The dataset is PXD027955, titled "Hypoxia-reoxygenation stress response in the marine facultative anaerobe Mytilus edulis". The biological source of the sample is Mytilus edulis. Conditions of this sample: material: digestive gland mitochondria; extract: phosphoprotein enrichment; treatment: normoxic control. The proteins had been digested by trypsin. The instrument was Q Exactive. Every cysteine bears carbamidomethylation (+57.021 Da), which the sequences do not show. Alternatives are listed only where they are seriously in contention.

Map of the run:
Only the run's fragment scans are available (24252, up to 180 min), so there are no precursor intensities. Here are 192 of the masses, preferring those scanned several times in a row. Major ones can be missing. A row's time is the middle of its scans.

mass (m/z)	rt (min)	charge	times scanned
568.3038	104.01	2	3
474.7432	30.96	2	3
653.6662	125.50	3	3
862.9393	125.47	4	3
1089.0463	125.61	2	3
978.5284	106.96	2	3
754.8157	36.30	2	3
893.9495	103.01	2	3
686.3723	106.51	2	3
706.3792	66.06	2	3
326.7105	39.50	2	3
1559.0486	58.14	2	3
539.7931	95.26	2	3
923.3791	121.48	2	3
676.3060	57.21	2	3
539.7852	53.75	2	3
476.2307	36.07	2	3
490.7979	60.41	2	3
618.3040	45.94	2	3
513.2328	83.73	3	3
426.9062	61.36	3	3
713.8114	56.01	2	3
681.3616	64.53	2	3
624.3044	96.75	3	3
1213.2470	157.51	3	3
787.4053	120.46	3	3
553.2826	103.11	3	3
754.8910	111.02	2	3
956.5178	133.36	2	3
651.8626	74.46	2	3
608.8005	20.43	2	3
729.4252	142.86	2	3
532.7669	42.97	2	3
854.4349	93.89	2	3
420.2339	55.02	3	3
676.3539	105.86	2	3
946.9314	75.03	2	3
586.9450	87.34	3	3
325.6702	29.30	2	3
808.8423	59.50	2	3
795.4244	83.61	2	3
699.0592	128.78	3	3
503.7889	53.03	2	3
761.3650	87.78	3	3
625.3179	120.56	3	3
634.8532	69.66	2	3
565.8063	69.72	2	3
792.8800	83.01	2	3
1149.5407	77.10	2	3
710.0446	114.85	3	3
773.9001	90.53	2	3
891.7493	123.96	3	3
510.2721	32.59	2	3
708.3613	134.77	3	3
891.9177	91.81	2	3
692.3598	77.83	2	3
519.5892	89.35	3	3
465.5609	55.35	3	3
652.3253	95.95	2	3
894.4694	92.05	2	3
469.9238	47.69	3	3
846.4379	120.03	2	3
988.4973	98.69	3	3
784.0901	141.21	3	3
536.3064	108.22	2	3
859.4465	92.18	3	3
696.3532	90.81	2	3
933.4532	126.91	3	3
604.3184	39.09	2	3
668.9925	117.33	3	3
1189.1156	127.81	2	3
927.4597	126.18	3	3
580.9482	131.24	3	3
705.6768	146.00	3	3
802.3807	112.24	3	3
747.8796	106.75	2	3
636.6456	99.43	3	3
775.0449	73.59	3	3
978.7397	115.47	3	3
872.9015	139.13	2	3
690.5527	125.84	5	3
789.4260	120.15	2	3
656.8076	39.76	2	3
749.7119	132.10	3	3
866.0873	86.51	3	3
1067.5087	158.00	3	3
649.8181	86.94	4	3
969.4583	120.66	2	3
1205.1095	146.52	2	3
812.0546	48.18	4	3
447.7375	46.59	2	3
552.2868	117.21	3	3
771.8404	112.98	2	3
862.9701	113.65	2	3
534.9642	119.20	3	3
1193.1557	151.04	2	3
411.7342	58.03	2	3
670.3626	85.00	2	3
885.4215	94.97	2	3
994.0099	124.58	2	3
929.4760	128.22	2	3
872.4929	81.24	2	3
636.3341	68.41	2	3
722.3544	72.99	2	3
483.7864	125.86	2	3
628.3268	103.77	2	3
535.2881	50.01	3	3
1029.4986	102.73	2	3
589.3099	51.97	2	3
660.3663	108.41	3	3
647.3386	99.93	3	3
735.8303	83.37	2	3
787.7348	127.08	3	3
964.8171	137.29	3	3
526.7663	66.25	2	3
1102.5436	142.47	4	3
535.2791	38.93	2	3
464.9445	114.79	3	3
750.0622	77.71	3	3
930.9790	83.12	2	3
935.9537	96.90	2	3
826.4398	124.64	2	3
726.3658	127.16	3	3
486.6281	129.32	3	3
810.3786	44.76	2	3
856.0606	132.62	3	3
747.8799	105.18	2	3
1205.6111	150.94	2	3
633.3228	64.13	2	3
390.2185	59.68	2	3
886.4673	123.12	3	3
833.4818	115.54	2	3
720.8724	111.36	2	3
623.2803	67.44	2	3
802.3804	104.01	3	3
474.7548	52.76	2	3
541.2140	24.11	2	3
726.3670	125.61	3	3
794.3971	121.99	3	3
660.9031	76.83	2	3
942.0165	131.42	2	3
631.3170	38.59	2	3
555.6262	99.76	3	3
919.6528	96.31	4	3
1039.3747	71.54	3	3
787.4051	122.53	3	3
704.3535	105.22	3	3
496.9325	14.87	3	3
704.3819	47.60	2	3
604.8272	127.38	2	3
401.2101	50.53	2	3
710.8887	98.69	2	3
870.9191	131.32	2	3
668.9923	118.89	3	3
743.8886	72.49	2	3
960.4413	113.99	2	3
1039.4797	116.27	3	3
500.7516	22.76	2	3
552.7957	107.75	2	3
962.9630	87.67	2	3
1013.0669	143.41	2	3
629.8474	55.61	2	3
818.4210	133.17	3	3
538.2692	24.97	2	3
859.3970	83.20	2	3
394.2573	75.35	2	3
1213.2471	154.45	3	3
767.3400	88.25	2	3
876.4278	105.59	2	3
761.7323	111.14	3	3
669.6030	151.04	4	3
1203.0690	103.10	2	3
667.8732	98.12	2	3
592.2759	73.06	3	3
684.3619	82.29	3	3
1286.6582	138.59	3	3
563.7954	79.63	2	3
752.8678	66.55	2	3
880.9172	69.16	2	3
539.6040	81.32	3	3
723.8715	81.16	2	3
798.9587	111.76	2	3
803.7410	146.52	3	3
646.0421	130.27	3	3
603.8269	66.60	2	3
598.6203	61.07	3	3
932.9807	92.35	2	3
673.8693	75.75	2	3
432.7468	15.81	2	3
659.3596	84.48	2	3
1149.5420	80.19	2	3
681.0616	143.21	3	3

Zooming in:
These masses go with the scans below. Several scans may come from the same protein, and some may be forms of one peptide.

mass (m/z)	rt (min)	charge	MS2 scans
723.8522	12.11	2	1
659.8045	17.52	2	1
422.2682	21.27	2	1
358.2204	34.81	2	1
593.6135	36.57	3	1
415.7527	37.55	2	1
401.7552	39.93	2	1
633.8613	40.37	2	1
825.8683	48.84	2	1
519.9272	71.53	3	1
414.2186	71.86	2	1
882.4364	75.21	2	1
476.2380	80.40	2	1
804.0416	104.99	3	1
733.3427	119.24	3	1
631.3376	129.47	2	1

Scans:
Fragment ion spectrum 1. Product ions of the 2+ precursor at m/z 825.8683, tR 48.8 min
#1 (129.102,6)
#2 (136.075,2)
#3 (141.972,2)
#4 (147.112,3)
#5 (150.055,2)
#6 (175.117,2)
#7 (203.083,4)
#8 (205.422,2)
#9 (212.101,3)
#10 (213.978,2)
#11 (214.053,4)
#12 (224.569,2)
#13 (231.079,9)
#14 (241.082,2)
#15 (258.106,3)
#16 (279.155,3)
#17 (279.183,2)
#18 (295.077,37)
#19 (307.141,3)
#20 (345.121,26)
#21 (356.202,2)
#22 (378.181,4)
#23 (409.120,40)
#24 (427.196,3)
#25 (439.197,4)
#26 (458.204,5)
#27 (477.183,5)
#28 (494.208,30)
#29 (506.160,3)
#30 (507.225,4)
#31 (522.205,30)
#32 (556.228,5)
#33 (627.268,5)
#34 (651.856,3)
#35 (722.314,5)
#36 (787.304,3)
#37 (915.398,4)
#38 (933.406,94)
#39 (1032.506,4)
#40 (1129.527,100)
Peak identities:
129.102: y(1)-H2O
147.112: y(1)
212.101: internal PN
231.079: b(2)-CH4SO
258.106: internal QE
295.077: b(2)
307.141: y(2)
345.121: b(3)-CH4SO
378.181: y(3)
409.120: b(3)
458.204: y(8)-H2O(2+)
494.208: a(4)
507.225: y(4)
522.205: b(4)
627.268: internal PNSQEA
722.314: y(6)
915.398: y(8)-H2O
933.406: y(8)
1129.527: y(10)
Peptide: M[+15.9949]M[+15.9949]NIPVPNSQEACK
ID confidence: 99%

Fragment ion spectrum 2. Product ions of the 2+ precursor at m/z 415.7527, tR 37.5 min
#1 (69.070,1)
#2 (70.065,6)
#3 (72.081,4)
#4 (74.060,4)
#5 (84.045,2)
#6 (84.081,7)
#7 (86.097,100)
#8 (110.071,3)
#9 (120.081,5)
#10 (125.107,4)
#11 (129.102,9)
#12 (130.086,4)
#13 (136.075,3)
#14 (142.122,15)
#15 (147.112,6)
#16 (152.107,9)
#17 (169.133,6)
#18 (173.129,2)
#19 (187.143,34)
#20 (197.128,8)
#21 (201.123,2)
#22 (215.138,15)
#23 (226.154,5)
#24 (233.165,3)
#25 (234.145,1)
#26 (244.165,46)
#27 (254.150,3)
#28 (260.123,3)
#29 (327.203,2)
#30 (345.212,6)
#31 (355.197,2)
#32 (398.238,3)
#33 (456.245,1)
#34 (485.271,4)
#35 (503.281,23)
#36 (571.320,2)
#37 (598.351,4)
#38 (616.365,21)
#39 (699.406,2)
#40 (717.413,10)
Peak identities:
70.065: imm P
74.060: imm T
84.081: imm K-NH3
86.097: imm L/I
129.102: y(1)-H2O
130.086: y(1)-NH3
147.112: y(1)
173.129: internal IS-CO
187.143: a(2)
197.128: b(2)-H2O
201.123: internal IS
215.138: b(2)
226.154: y(2)-H2O
244.165: y(2)
260.123: internal SAT
327.203: y(3)-H2O
345.212: y(3)
398.238: y(4)-H2O
485.271: y(5)-H2O
503.281: y(5)
598.351: y(6)-H2O
616.365: y(6)
699.406: y(7)-H2O
717.413: y(7)
Peptide: LTISATPK
ID confidence: 99%

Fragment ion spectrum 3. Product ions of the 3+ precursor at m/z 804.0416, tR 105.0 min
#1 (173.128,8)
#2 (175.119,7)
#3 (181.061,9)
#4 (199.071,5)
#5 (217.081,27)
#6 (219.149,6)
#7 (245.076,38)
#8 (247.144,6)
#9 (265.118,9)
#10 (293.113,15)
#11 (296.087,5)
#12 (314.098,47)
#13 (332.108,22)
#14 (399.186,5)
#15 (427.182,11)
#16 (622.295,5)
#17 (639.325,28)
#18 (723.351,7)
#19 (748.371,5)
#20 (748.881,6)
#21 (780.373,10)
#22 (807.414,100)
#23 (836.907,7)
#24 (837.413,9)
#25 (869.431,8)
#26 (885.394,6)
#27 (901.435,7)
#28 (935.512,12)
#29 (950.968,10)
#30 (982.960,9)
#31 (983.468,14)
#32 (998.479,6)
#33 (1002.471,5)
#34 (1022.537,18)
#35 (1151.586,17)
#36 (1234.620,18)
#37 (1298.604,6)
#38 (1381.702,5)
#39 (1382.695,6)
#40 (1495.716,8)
Peak identities:
175.119: y(1)
217.081: a(2)
245.076: b(2)
265.118: internal YE-CO
293.113: internal YE
314.098: b(3)-H2O
332.108: b(3)
427.182: b(4)-H2O
622.295: y(5)-NH3
639.325: y(5)
723.351: y(12)(2+)
748.371: y(13)-CH4SO(2+)
780.373: y(13)(2+)
807.414: y(7)
836.907: y(14)(2+)
837.413: y(14)(2+) M+1
869.431: y(15)-CH4SO(2+)
901.435: y(15)(2+)
935.512: y(8)
950.968: y(16)-CH4SO(2+)
982.960: y(16)(2+)
983.468: y(16)(2+) M+1
1022.537: y(9)
1151.586: y(10)
1234.620: y(11)-CH4SO
1298.604: y(11)
Peptide: DESLYEINFM[+15.9949]ESKPAPGFYR as its M+1 isotope
ID confidence: 99%

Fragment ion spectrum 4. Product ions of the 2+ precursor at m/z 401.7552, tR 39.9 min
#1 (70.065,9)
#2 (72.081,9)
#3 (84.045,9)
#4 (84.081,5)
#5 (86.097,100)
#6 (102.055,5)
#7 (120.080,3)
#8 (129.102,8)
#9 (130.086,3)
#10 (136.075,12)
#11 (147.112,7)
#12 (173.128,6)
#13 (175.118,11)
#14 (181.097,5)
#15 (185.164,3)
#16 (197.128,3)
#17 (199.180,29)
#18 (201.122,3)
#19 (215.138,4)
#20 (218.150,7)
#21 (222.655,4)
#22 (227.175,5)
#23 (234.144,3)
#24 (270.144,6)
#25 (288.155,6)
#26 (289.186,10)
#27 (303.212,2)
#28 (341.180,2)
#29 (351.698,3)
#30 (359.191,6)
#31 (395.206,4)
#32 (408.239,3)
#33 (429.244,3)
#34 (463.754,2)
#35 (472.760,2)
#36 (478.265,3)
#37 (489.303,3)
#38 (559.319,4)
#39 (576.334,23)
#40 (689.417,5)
Peak identities:
84.081: imm K-NH3
86.097: imm L/I
129.102: y(1)-H2O
130.086: y(1)-NH3
147.112: y(1)
199.180: a(2)
201.122: y(2)-NH3
218.150: y(2)
227.175: b(2)
270.144: internal LSS-H2O
288.155: internal LSS
289.186: y(3)
359.191: internal SSIA
489.303: y(5)
576.334: y(6)
689.417: y(7)
Peptide: LLSSIAAK
ID confidence: 99%

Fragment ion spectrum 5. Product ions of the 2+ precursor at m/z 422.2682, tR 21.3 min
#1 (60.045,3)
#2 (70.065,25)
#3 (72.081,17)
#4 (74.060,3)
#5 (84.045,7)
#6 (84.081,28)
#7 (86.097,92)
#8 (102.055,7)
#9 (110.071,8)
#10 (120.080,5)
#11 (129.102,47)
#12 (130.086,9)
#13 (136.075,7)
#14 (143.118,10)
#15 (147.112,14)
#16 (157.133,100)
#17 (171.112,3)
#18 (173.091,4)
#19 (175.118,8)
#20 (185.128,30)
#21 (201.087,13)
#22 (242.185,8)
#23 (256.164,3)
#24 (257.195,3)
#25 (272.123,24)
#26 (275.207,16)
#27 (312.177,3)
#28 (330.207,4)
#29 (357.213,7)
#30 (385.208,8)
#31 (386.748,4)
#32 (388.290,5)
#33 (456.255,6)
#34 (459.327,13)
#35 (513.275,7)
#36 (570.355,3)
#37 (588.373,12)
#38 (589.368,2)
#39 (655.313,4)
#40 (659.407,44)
Peak identities:
84.045: imm E-H2O
84.081: imm K-NH3
86.097: imm L/I
102.055: imm E
129.102: y(1)-H2O
130.086: y(1)-NH3
147.112: y(1)
157.133: a(2)
173.091: internal AE-CO
185.128: b(2)
201.087: internal AE
242.185: internal LK
256.164: b(3)
257.195: y(2)-H2O
272.123: internal AEA
275.207: y(2)
330.207: y(6)(2+)
357.213: a(4)
385.208: b(4)
386.748: y(7)(2+)
388.290: y(3)
459.327: y(4)
570.355: y(5)-H2O
588.373: y(5)
659.407: y(6)
Peptide: ALAEALKK
ID confidence: 95%
Lower-ranked matches: AIAEALKK 5%
These differ only by I and L, which have the same mass.

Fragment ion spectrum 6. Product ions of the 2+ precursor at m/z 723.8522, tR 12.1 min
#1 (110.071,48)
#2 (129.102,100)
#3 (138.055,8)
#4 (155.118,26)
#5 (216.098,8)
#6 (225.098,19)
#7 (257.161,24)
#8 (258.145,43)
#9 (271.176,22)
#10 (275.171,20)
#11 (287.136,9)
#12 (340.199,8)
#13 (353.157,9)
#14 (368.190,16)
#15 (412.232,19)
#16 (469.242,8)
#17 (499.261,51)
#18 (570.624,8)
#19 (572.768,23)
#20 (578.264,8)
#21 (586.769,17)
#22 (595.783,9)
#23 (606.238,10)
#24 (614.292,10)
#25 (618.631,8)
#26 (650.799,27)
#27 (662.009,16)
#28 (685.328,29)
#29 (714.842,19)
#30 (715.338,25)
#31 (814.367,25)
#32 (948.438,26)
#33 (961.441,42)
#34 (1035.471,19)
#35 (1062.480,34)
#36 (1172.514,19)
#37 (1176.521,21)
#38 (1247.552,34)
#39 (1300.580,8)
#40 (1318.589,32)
Peak identities:
110.071: imm H
129.102: y(1)-H2O
216.098: internal NT
225.098: internal SH
257.161: y(2)-H2O
258.145: y(2)-NH3
271.176: b(3)
275.171: y(2)
287.136: internal ANT
353.157: internal SHQ
368.190: b(4)-NH3
412.232: y(3)
469.242: b(5)-NH3
499.261: y(4)
578.264: b(11)-NH3(2+)
586.769: b(11)(2+)
614.292: y(5)
650.799: b(12)(2+)
685.328: y(6)
714.842: precursor-H2O(2+)
715.338: precursor-NH3(2+)
814.367: y(7)
948.438: b(9)
961.441: y(8)
1035.471: b(10)
1062.480: y(9)
1172.514: b(11)
1176.521: y(10)
1247.552: y(11)
1300.580: b(12)
1318.589: y(12)
Peptide: KAANTFEADSHQK
ID confidence: 99%

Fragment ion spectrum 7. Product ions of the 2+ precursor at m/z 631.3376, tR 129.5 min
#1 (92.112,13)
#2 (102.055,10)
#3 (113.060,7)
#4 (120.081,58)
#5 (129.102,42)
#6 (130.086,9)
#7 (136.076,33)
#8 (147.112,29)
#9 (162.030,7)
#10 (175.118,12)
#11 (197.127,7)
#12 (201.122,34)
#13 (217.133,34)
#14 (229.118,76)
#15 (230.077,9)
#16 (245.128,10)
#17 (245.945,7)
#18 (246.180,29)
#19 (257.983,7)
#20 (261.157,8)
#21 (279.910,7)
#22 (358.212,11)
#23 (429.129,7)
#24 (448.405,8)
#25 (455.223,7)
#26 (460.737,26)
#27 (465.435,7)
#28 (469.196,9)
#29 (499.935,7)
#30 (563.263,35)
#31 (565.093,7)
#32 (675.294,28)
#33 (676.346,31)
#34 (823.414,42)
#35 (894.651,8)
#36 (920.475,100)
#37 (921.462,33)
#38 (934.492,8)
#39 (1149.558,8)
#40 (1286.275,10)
Peak identities:
120.081: imm F
129.102: y(1)-H2O
130.086: y(1)-NH3
147.112: y(1)
201.122: a(2)
217.133: internal PF-CO
229.118: b(2)
245.128: internal PF
246.180: y(2)
261.157: internal FL
358.212: internal LPF
460.737: y(8)(2+)
563.263: y(5)
675.294: internal PFLSDD
676.346: y(6)
823.414: y(7)
920.475: y(8)
Peptide: IDLPFLSDDVK
ID confidence: 99%

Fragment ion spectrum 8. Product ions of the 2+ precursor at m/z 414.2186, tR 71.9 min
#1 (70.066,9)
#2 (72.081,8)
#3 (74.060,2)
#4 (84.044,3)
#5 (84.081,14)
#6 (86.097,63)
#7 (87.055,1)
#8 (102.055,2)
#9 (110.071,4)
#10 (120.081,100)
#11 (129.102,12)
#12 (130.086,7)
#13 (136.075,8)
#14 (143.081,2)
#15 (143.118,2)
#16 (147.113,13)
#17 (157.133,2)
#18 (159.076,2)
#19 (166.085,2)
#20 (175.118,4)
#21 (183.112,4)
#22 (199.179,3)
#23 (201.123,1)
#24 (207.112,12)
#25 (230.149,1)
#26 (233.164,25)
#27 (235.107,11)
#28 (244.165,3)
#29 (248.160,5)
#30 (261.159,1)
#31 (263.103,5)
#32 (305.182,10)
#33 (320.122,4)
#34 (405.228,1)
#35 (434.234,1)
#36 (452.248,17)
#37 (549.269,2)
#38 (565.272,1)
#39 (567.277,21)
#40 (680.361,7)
Peak identities:
74.060: imm T
84.081: imm K-NH3
86.097: imm L/I
120.081: imm F
129.102: y(1)-H2O
130.086: y(1)-NH3
147.113: y(1)
159.076: internal GT
230.149: y(2)-H2O
233.164: a(2)
235.107: internal DF-CO
248.160: y(2)
261.159: b(2)
263.103: internal DF
305.182: y(3)
320.122: internal DFG
452.248: y(4)
549.269: y(5)-H2O
567.277: y(5)
680.361: y(6)
Peptide: FIDFGTK
ID confidence: 99%

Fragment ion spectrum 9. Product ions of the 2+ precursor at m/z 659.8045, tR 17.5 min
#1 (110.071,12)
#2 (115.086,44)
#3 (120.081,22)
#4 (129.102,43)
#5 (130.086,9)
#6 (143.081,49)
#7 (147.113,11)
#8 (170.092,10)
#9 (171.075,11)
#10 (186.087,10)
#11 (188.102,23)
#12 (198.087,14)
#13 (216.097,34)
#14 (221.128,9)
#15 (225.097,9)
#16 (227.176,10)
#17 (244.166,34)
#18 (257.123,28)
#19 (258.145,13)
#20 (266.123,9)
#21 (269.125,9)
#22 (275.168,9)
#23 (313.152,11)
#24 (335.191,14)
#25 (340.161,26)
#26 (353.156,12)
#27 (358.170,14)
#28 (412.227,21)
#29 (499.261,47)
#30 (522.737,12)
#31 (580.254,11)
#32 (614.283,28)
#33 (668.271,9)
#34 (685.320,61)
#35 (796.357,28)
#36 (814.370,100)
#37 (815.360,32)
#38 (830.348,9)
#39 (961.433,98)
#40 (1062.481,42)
Compared with scan 6, this peptide measures about 128.10 Da lighter. The peaks in common include scan 6's y(2), y(3), y(4), y(5), y(6), y(7), y(8) and y(9). Moved by the same mass: that scan's b(3) to 143.081 (b(2) here).
Peak identities:
110.071: imm H
115.086: a(2)
120.081: imm F
129.102: y(1)-H2O
130.086: y(1)-NH3
143.081: b(2)
147.113: y(1)
186.087: internal AN
188.102: internal NT-CO
198.087: internal NT-H2O
216.097: internal NT
225.097: internal SH
257.123: b(3)
258.145: y(2)-NH3
266.123: internal HQ
275.168: y(2)
340.161: b(4)-H2O
353.156: internal SHQ
358.170: b(4)
412.227: y(3)
499.261: y(4)
522.737: y(9)-H2O(2+)
580.254: y(10)-NH3(2+)
614.283: y(5)
685.320: y(6)
796.357: y(7)-H2O
814.370: y(7)
961.433: y(8)
1062.481: y(9)
Peptide: AANTFEADSHQK
ID confidence: 99%

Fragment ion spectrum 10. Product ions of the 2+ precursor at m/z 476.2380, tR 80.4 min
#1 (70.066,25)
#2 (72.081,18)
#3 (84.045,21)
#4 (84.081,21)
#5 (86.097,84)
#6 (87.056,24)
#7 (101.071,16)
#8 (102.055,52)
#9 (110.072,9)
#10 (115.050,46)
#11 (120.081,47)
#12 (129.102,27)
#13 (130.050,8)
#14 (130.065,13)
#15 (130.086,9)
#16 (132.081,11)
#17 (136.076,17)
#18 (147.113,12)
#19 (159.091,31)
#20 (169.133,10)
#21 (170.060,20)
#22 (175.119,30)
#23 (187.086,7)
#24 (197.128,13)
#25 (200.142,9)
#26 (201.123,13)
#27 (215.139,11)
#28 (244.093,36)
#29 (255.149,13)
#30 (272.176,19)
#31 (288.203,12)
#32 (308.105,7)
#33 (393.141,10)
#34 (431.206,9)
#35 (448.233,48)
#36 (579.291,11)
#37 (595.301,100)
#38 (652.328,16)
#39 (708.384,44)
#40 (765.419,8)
Peak identities:
84.045: imm E-H2O
86.097: imm L/I
87.056: a(2)
102.055: imm E
115.050: b(2)
120.081: imm F
175.119: y(1)
244.093: b(3)
288.203: y(2)
308.105: internal FC
431.206: y(3)-NH3
448.233: y(3)
595.301: y(4)
708.384: y(5)
Peptide: GGELFCLR
ID confidence: 99%

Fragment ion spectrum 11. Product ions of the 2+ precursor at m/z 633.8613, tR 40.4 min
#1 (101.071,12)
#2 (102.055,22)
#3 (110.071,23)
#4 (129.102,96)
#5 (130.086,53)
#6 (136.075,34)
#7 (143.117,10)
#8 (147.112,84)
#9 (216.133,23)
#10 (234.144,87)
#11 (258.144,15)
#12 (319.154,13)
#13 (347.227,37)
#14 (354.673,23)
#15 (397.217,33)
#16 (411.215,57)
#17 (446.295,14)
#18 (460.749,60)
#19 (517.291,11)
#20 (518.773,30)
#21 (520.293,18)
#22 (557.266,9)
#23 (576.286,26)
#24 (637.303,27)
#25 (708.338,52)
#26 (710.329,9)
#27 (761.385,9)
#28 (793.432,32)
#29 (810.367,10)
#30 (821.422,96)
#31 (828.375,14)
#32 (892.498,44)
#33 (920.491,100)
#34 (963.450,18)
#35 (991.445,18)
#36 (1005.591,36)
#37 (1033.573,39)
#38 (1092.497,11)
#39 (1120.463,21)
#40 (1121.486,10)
Peak identities:
110.071: imm H
129.102: y(1)-H2O
130.086: y(1)-NH3
147.112: y(1)
216.133: y(2)-H2O
234.144: y(2)
319.154: b(5)(2+)
347.227: y(3)
354.673: b(6)(2+)
411.215: b(7)(2+)
446.295: y(4)
460.749: b(8)(2+)
517.291: b(9)(2+)
637.303: b(5)
708.338: b(6)
793.432: a(7)
821.422: b(7)
892.498: a(8)
920.491: b(8)
1033.573: b(9)
Peptide: HLRDDAIVLSK
ID confidence: 99%

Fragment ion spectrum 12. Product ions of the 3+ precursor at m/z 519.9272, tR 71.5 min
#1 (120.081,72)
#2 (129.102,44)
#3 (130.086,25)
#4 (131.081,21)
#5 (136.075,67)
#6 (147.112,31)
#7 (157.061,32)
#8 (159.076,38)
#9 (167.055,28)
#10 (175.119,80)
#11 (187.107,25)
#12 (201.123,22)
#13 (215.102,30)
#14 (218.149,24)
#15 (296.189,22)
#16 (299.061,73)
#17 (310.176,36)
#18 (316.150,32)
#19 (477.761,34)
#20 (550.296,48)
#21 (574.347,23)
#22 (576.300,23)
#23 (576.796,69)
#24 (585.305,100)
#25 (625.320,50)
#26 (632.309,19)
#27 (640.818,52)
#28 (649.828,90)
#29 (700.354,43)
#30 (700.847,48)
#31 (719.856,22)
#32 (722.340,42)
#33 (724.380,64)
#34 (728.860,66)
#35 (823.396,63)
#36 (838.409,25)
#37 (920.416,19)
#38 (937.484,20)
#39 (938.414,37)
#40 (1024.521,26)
Peak identities:
120.081: imm F
131.081: a(2)
159.076: b(2)
175.119: y(1)
296.189: y(4)(2+)
477.761: y(7)(2+)
574.347: y(4)-NH3
576.300: y(9)-H2O(2+)
576.796: y(9)-NH3(2+)
585.305: y(9)(2+)
640.818: y(10)-H2O(2+)
649.828: y(10)(2+)
700.354: y(11)(2+)
719.856: y(12)-H2O(2+)
728.860: y(12)(2+)
937.484: y(7)-NH3
1024.521: y(8)-NH3
Peptide: TGTEQSSFEFLRR
ID confidence: 99%

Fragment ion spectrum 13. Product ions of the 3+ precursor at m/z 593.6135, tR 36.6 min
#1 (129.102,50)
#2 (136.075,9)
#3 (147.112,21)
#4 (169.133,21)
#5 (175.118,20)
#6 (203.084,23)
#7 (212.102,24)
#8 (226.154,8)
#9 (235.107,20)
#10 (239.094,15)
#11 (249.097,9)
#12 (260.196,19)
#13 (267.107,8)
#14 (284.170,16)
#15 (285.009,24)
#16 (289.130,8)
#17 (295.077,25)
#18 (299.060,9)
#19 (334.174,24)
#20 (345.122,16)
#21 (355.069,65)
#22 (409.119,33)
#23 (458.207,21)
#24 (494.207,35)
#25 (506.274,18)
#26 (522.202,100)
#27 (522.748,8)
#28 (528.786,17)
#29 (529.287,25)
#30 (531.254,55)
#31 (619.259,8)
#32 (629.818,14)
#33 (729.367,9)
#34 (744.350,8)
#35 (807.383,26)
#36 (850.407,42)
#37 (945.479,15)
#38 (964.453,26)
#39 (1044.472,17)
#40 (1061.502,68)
Compared with scan 1, this peptide measures about 128.10 Da heavier. Shared peaks include scan 1's b(2), b(3), b(4) and y(1). Moved by the same mass: that scan's y(3) to 506.274 (y(4) here), y(6) to 850.407 (y(7) here), y(8) to 1061.502 (y(9) here).
Peak identities:
129.102: y(1)-H2O
147.112: y(1)
212.102: internal PN
289.130: internal CK
295.077: b(2)
345.122: b(3)-CH4SO
409.119: b(3)
458.207: b(4)-CH4SO
494.207: a(4)
506.274: y(4)
522.202: b(4)
531.254: y(9)(2+)
619.259: b(5)
807.383: y(14)-H2O(2+)
850.407: y(7)
964.453: y(8)
1044.472: y(9)-NH3
1061.502: y(9)
Peptide: M[+15.9949]M[+15.9949]NIPVPNSQEACKK
ID confidence: 99%

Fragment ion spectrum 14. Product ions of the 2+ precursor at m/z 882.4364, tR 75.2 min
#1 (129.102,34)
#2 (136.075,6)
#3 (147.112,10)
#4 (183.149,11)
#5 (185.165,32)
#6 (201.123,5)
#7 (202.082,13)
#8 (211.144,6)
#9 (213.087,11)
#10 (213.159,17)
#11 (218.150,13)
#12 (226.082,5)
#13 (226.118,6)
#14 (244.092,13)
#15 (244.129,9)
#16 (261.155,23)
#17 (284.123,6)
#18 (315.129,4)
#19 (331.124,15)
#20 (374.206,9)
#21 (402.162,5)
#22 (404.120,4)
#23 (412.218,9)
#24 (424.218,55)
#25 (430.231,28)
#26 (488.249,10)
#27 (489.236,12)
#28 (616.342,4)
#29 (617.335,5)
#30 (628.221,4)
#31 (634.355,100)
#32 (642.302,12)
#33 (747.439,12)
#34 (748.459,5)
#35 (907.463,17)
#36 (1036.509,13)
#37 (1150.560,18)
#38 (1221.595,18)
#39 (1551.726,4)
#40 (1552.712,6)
Peak identities:
129.102: y(1)-H2O
136.075: imm Y
147.112: y(1)
183.149: internal LP-CO
185.165: a(2)
201.123: internal LS
202.082: internal SN
211.144: internal LP
213.159: b(2)
226.082: internal NE-H2O
244.092: internal NE
244.129: y(2)-NH3
261.155: y(2)
315.129: internal NEA
331.124: internal SNE
374.206: internal PIY
402.162: internal SNEA
404.120: internal NEC
424.218: y(3)
488.249: internal PIYN
617.335: y(5)-NH3
634.355: y(5)
747.439: y(6)
907.463: y(7)
1036.509: y(8)
1150.560: y(9)
1221.595: y(10)
1551.726: y(13)
Peptide: VLSNEANECLPIYNK
ID confidence: 99%

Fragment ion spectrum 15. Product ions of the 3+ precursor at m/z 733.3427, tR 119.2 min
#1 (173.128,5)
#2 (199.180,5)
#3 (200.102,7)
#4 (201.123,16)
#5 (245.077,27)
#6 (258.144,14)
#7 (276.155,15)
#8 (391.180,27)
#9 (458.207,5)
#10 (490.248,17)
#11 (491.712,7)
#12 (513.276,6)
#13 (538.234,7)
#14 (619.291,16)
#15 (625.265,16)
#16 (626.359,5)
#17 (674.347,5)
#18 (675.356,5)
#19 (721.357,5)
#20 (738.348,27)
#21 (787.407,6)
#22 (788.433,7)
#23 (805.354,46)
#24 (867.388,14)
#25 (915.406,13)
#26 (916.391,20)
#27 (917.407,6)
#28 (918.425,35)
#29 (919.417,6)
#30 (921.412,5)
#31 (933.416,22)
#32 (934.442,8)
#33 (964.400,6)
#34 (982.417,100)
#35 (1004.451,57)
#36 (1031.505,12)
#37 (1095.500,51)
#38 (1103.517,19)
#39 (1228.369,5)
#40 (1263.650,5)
Peak identities:
173.128: internal SI-CO
200.102: internal AQ
201.123: internal SI
245.077: internal ED
258.144: y(2)-H2O
276.155: y(2)
391.180: y(3)
458.207: y(8)-H2O(2+)
490.248: y(4)
491.712: b(8)(2+)
538.234: b(4)
619.291: y(5)
625.265: b(5)
674.347: b(6)-CH4SO
738.348: b(6)
805.354: y(7)
867.388: b(7)
915.406: y(8)-H2O
916.391: y(8)-NH3
918.425: b(8)-CH4SO
933.416: y(8)
964.400: b(8)-H2O
982.417: b(8)
1004.451: y(9)
1031.505: b(9)-CH4SO
1095.500: b(9)
1103.517: y(10)
Peptide: KM[+15.9949]FDSIEDIVAQADEVDEK
ID confidence: 99%

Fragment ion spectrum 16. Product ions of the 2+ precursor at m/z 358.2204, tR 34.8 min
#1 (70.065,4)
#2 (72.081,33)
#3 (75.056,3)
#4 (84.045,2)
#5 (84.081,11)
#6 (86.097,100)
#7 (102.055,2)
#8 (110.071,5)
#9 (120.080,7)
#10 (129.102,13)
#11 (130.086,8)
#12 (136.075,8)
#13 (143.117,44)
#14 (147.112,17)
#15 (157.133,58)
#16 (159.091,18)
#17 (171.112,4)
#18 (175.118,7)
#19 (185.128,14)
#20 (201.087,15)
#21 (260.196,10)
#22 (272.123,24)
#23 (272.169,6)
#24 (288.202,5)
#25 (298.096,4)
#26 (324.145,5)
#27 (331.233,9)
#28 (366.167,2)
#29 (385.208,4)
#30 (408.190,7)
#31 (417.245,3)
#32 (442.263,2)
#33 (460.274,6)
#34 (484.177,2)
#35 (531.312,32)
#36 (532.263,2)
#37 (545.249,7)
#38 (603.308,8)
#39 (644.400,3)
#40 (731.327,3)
Relative to scan 5, this peptide measures about 128.10 Da lighter. Recurring here: scan 5's b(2), b(4) and y(1). Shifted by that mass: scan 5's y(3) to 260.196 (y(2) here), y(4) to 331.233 (y(3) here), y(5) to 460.274 (y(4) here), y(6) to 531.312 (y(5) here).
Peak identities:
84.045: imm E-H2O
84.081: imm K-NH3
86.097: imm L/I
102.055: imm E
129.102: y(1)-H2O
130.086: y(1)-NH3
147.112: y(1)
157.133: a(2)
185.128: b(2)
201.087: internal AE
260.196: y(2)
272.123: internal AEA
331.233: y(3)
385.208: b(4)
442.263: y(4)-H2O
460.274: y(4)
531.312: y(5)
644.400: y(6)
Peptide: ALAEALK
ID confidence: 95%
Lower-ranked matches: AIAEALK 5%
These differ only by I and L, which have the same mass.

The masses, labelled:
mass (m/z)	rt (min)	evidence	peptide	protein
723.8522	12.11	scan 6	KAANTFEADSHQK	Dolichyl-diphosphooligosaccharide--protein glycosyltransferase subunit 2 (A0A8S3UP20)
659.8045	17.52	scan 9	AANTFEADSHQK	Dolichyl-diphosphooligosaccharide--protein glycosyltransferase subunit 2 (A0A8S3UP20)
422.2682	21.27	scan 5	ALAEALKK	Dolichyl-diphosphooligosaccharide--protein glycosyltransferase subunit 2 (A0A8S3UP20)
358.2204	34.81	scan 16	ALAEALK	Dolichyl-diphosphooligosaccharide--protein glycosyltransferase subunit 2 (A0A8S3UP20)
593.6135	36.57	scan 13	M[+15.9949]M[+15.9949]NIPVPNSQEACKK	Dolichyl-diphosphooligosaccharide--protein glycosyltransferase subunit 2 (A0A8S3UP20)
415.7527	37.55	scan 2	LTISATPK	Dolichyl-diphosphooligosaccharide--protein glycosyltransferase subunit 2 (A0A8S3UP20)
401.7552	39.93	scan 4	LLSSIAAK	Dolichyl-diphosphooligosaccharide--protein glycosyltransferase subunit 2 (A0A8S3UP20)
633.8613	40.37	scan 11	HLRDDAIVLSK	Dolichyl-diphosphooligosaccharide--protein glycosyltransferase subunit 2 (A0A8S3UP20)
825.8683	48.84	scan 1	M[+15.9949]M[+15.9949]NIPVPNSQEACK	Dolichyl-diphosphooligosaccharide--protein glycosyltransferase subunit 2 (A0A8S3UP20)
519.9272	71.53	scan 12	TGTEQSSFEFLRR	Protein-serine/threonine kinase (A0A8S3RQB4)
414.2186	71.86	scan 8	FIDFGTK	Protein-serine/threonine kinase (A0A8S3RQB4)
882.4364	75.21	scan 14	VLSNEANECLPIYNK	Protein-serine/threonine kinase (A0A8S3RQB4)
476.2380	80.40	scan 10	GGELFCLR	LIM domain-containing protein (A0A8S3TPM9)
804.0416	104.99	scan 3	DESLYEINFM[+15.9949]ESKPAPGFYR as its M+1 isotope	Dolichyl-diphosphooligosaccharide--protein glycosyltransferase subunit 2 (A0A8S3UP20)
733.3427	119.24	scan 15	KM[+15.9949]FDSIEDIVAQADEVDEK	Dolichyl-diphosphooligosaccharide--protein glycosyltransferase subunit 2 (A0A8S3UP20)
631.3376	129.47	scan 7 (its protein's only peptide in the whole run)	IDLPFLSDDVK	Flavin-containing monooxygenase (A0A8S3UDA5) (rests on one peptide)

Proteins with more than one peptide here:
- Scans 1, 2, 3, 4, 5, 6, 9, 11, 13, 15 and 16: 11 peptides of Dolichyl-diphosphooligosaccharide--protein glycosyltransferase subunit 2 (MEDL_56107, A0A8S3UP20). These scans cover residues 59-73, 145-152, 175-193, 308-318, 325-352, 402-414 and 599-606 of its 612 residues.
- Scans 8, 12 and 14: 3 peptides of Protein-serine/threonine kinase (MEDL_25261, A0A8S3RQB4). These scans cover residues 31-50 and 355-369 of its 408 residues.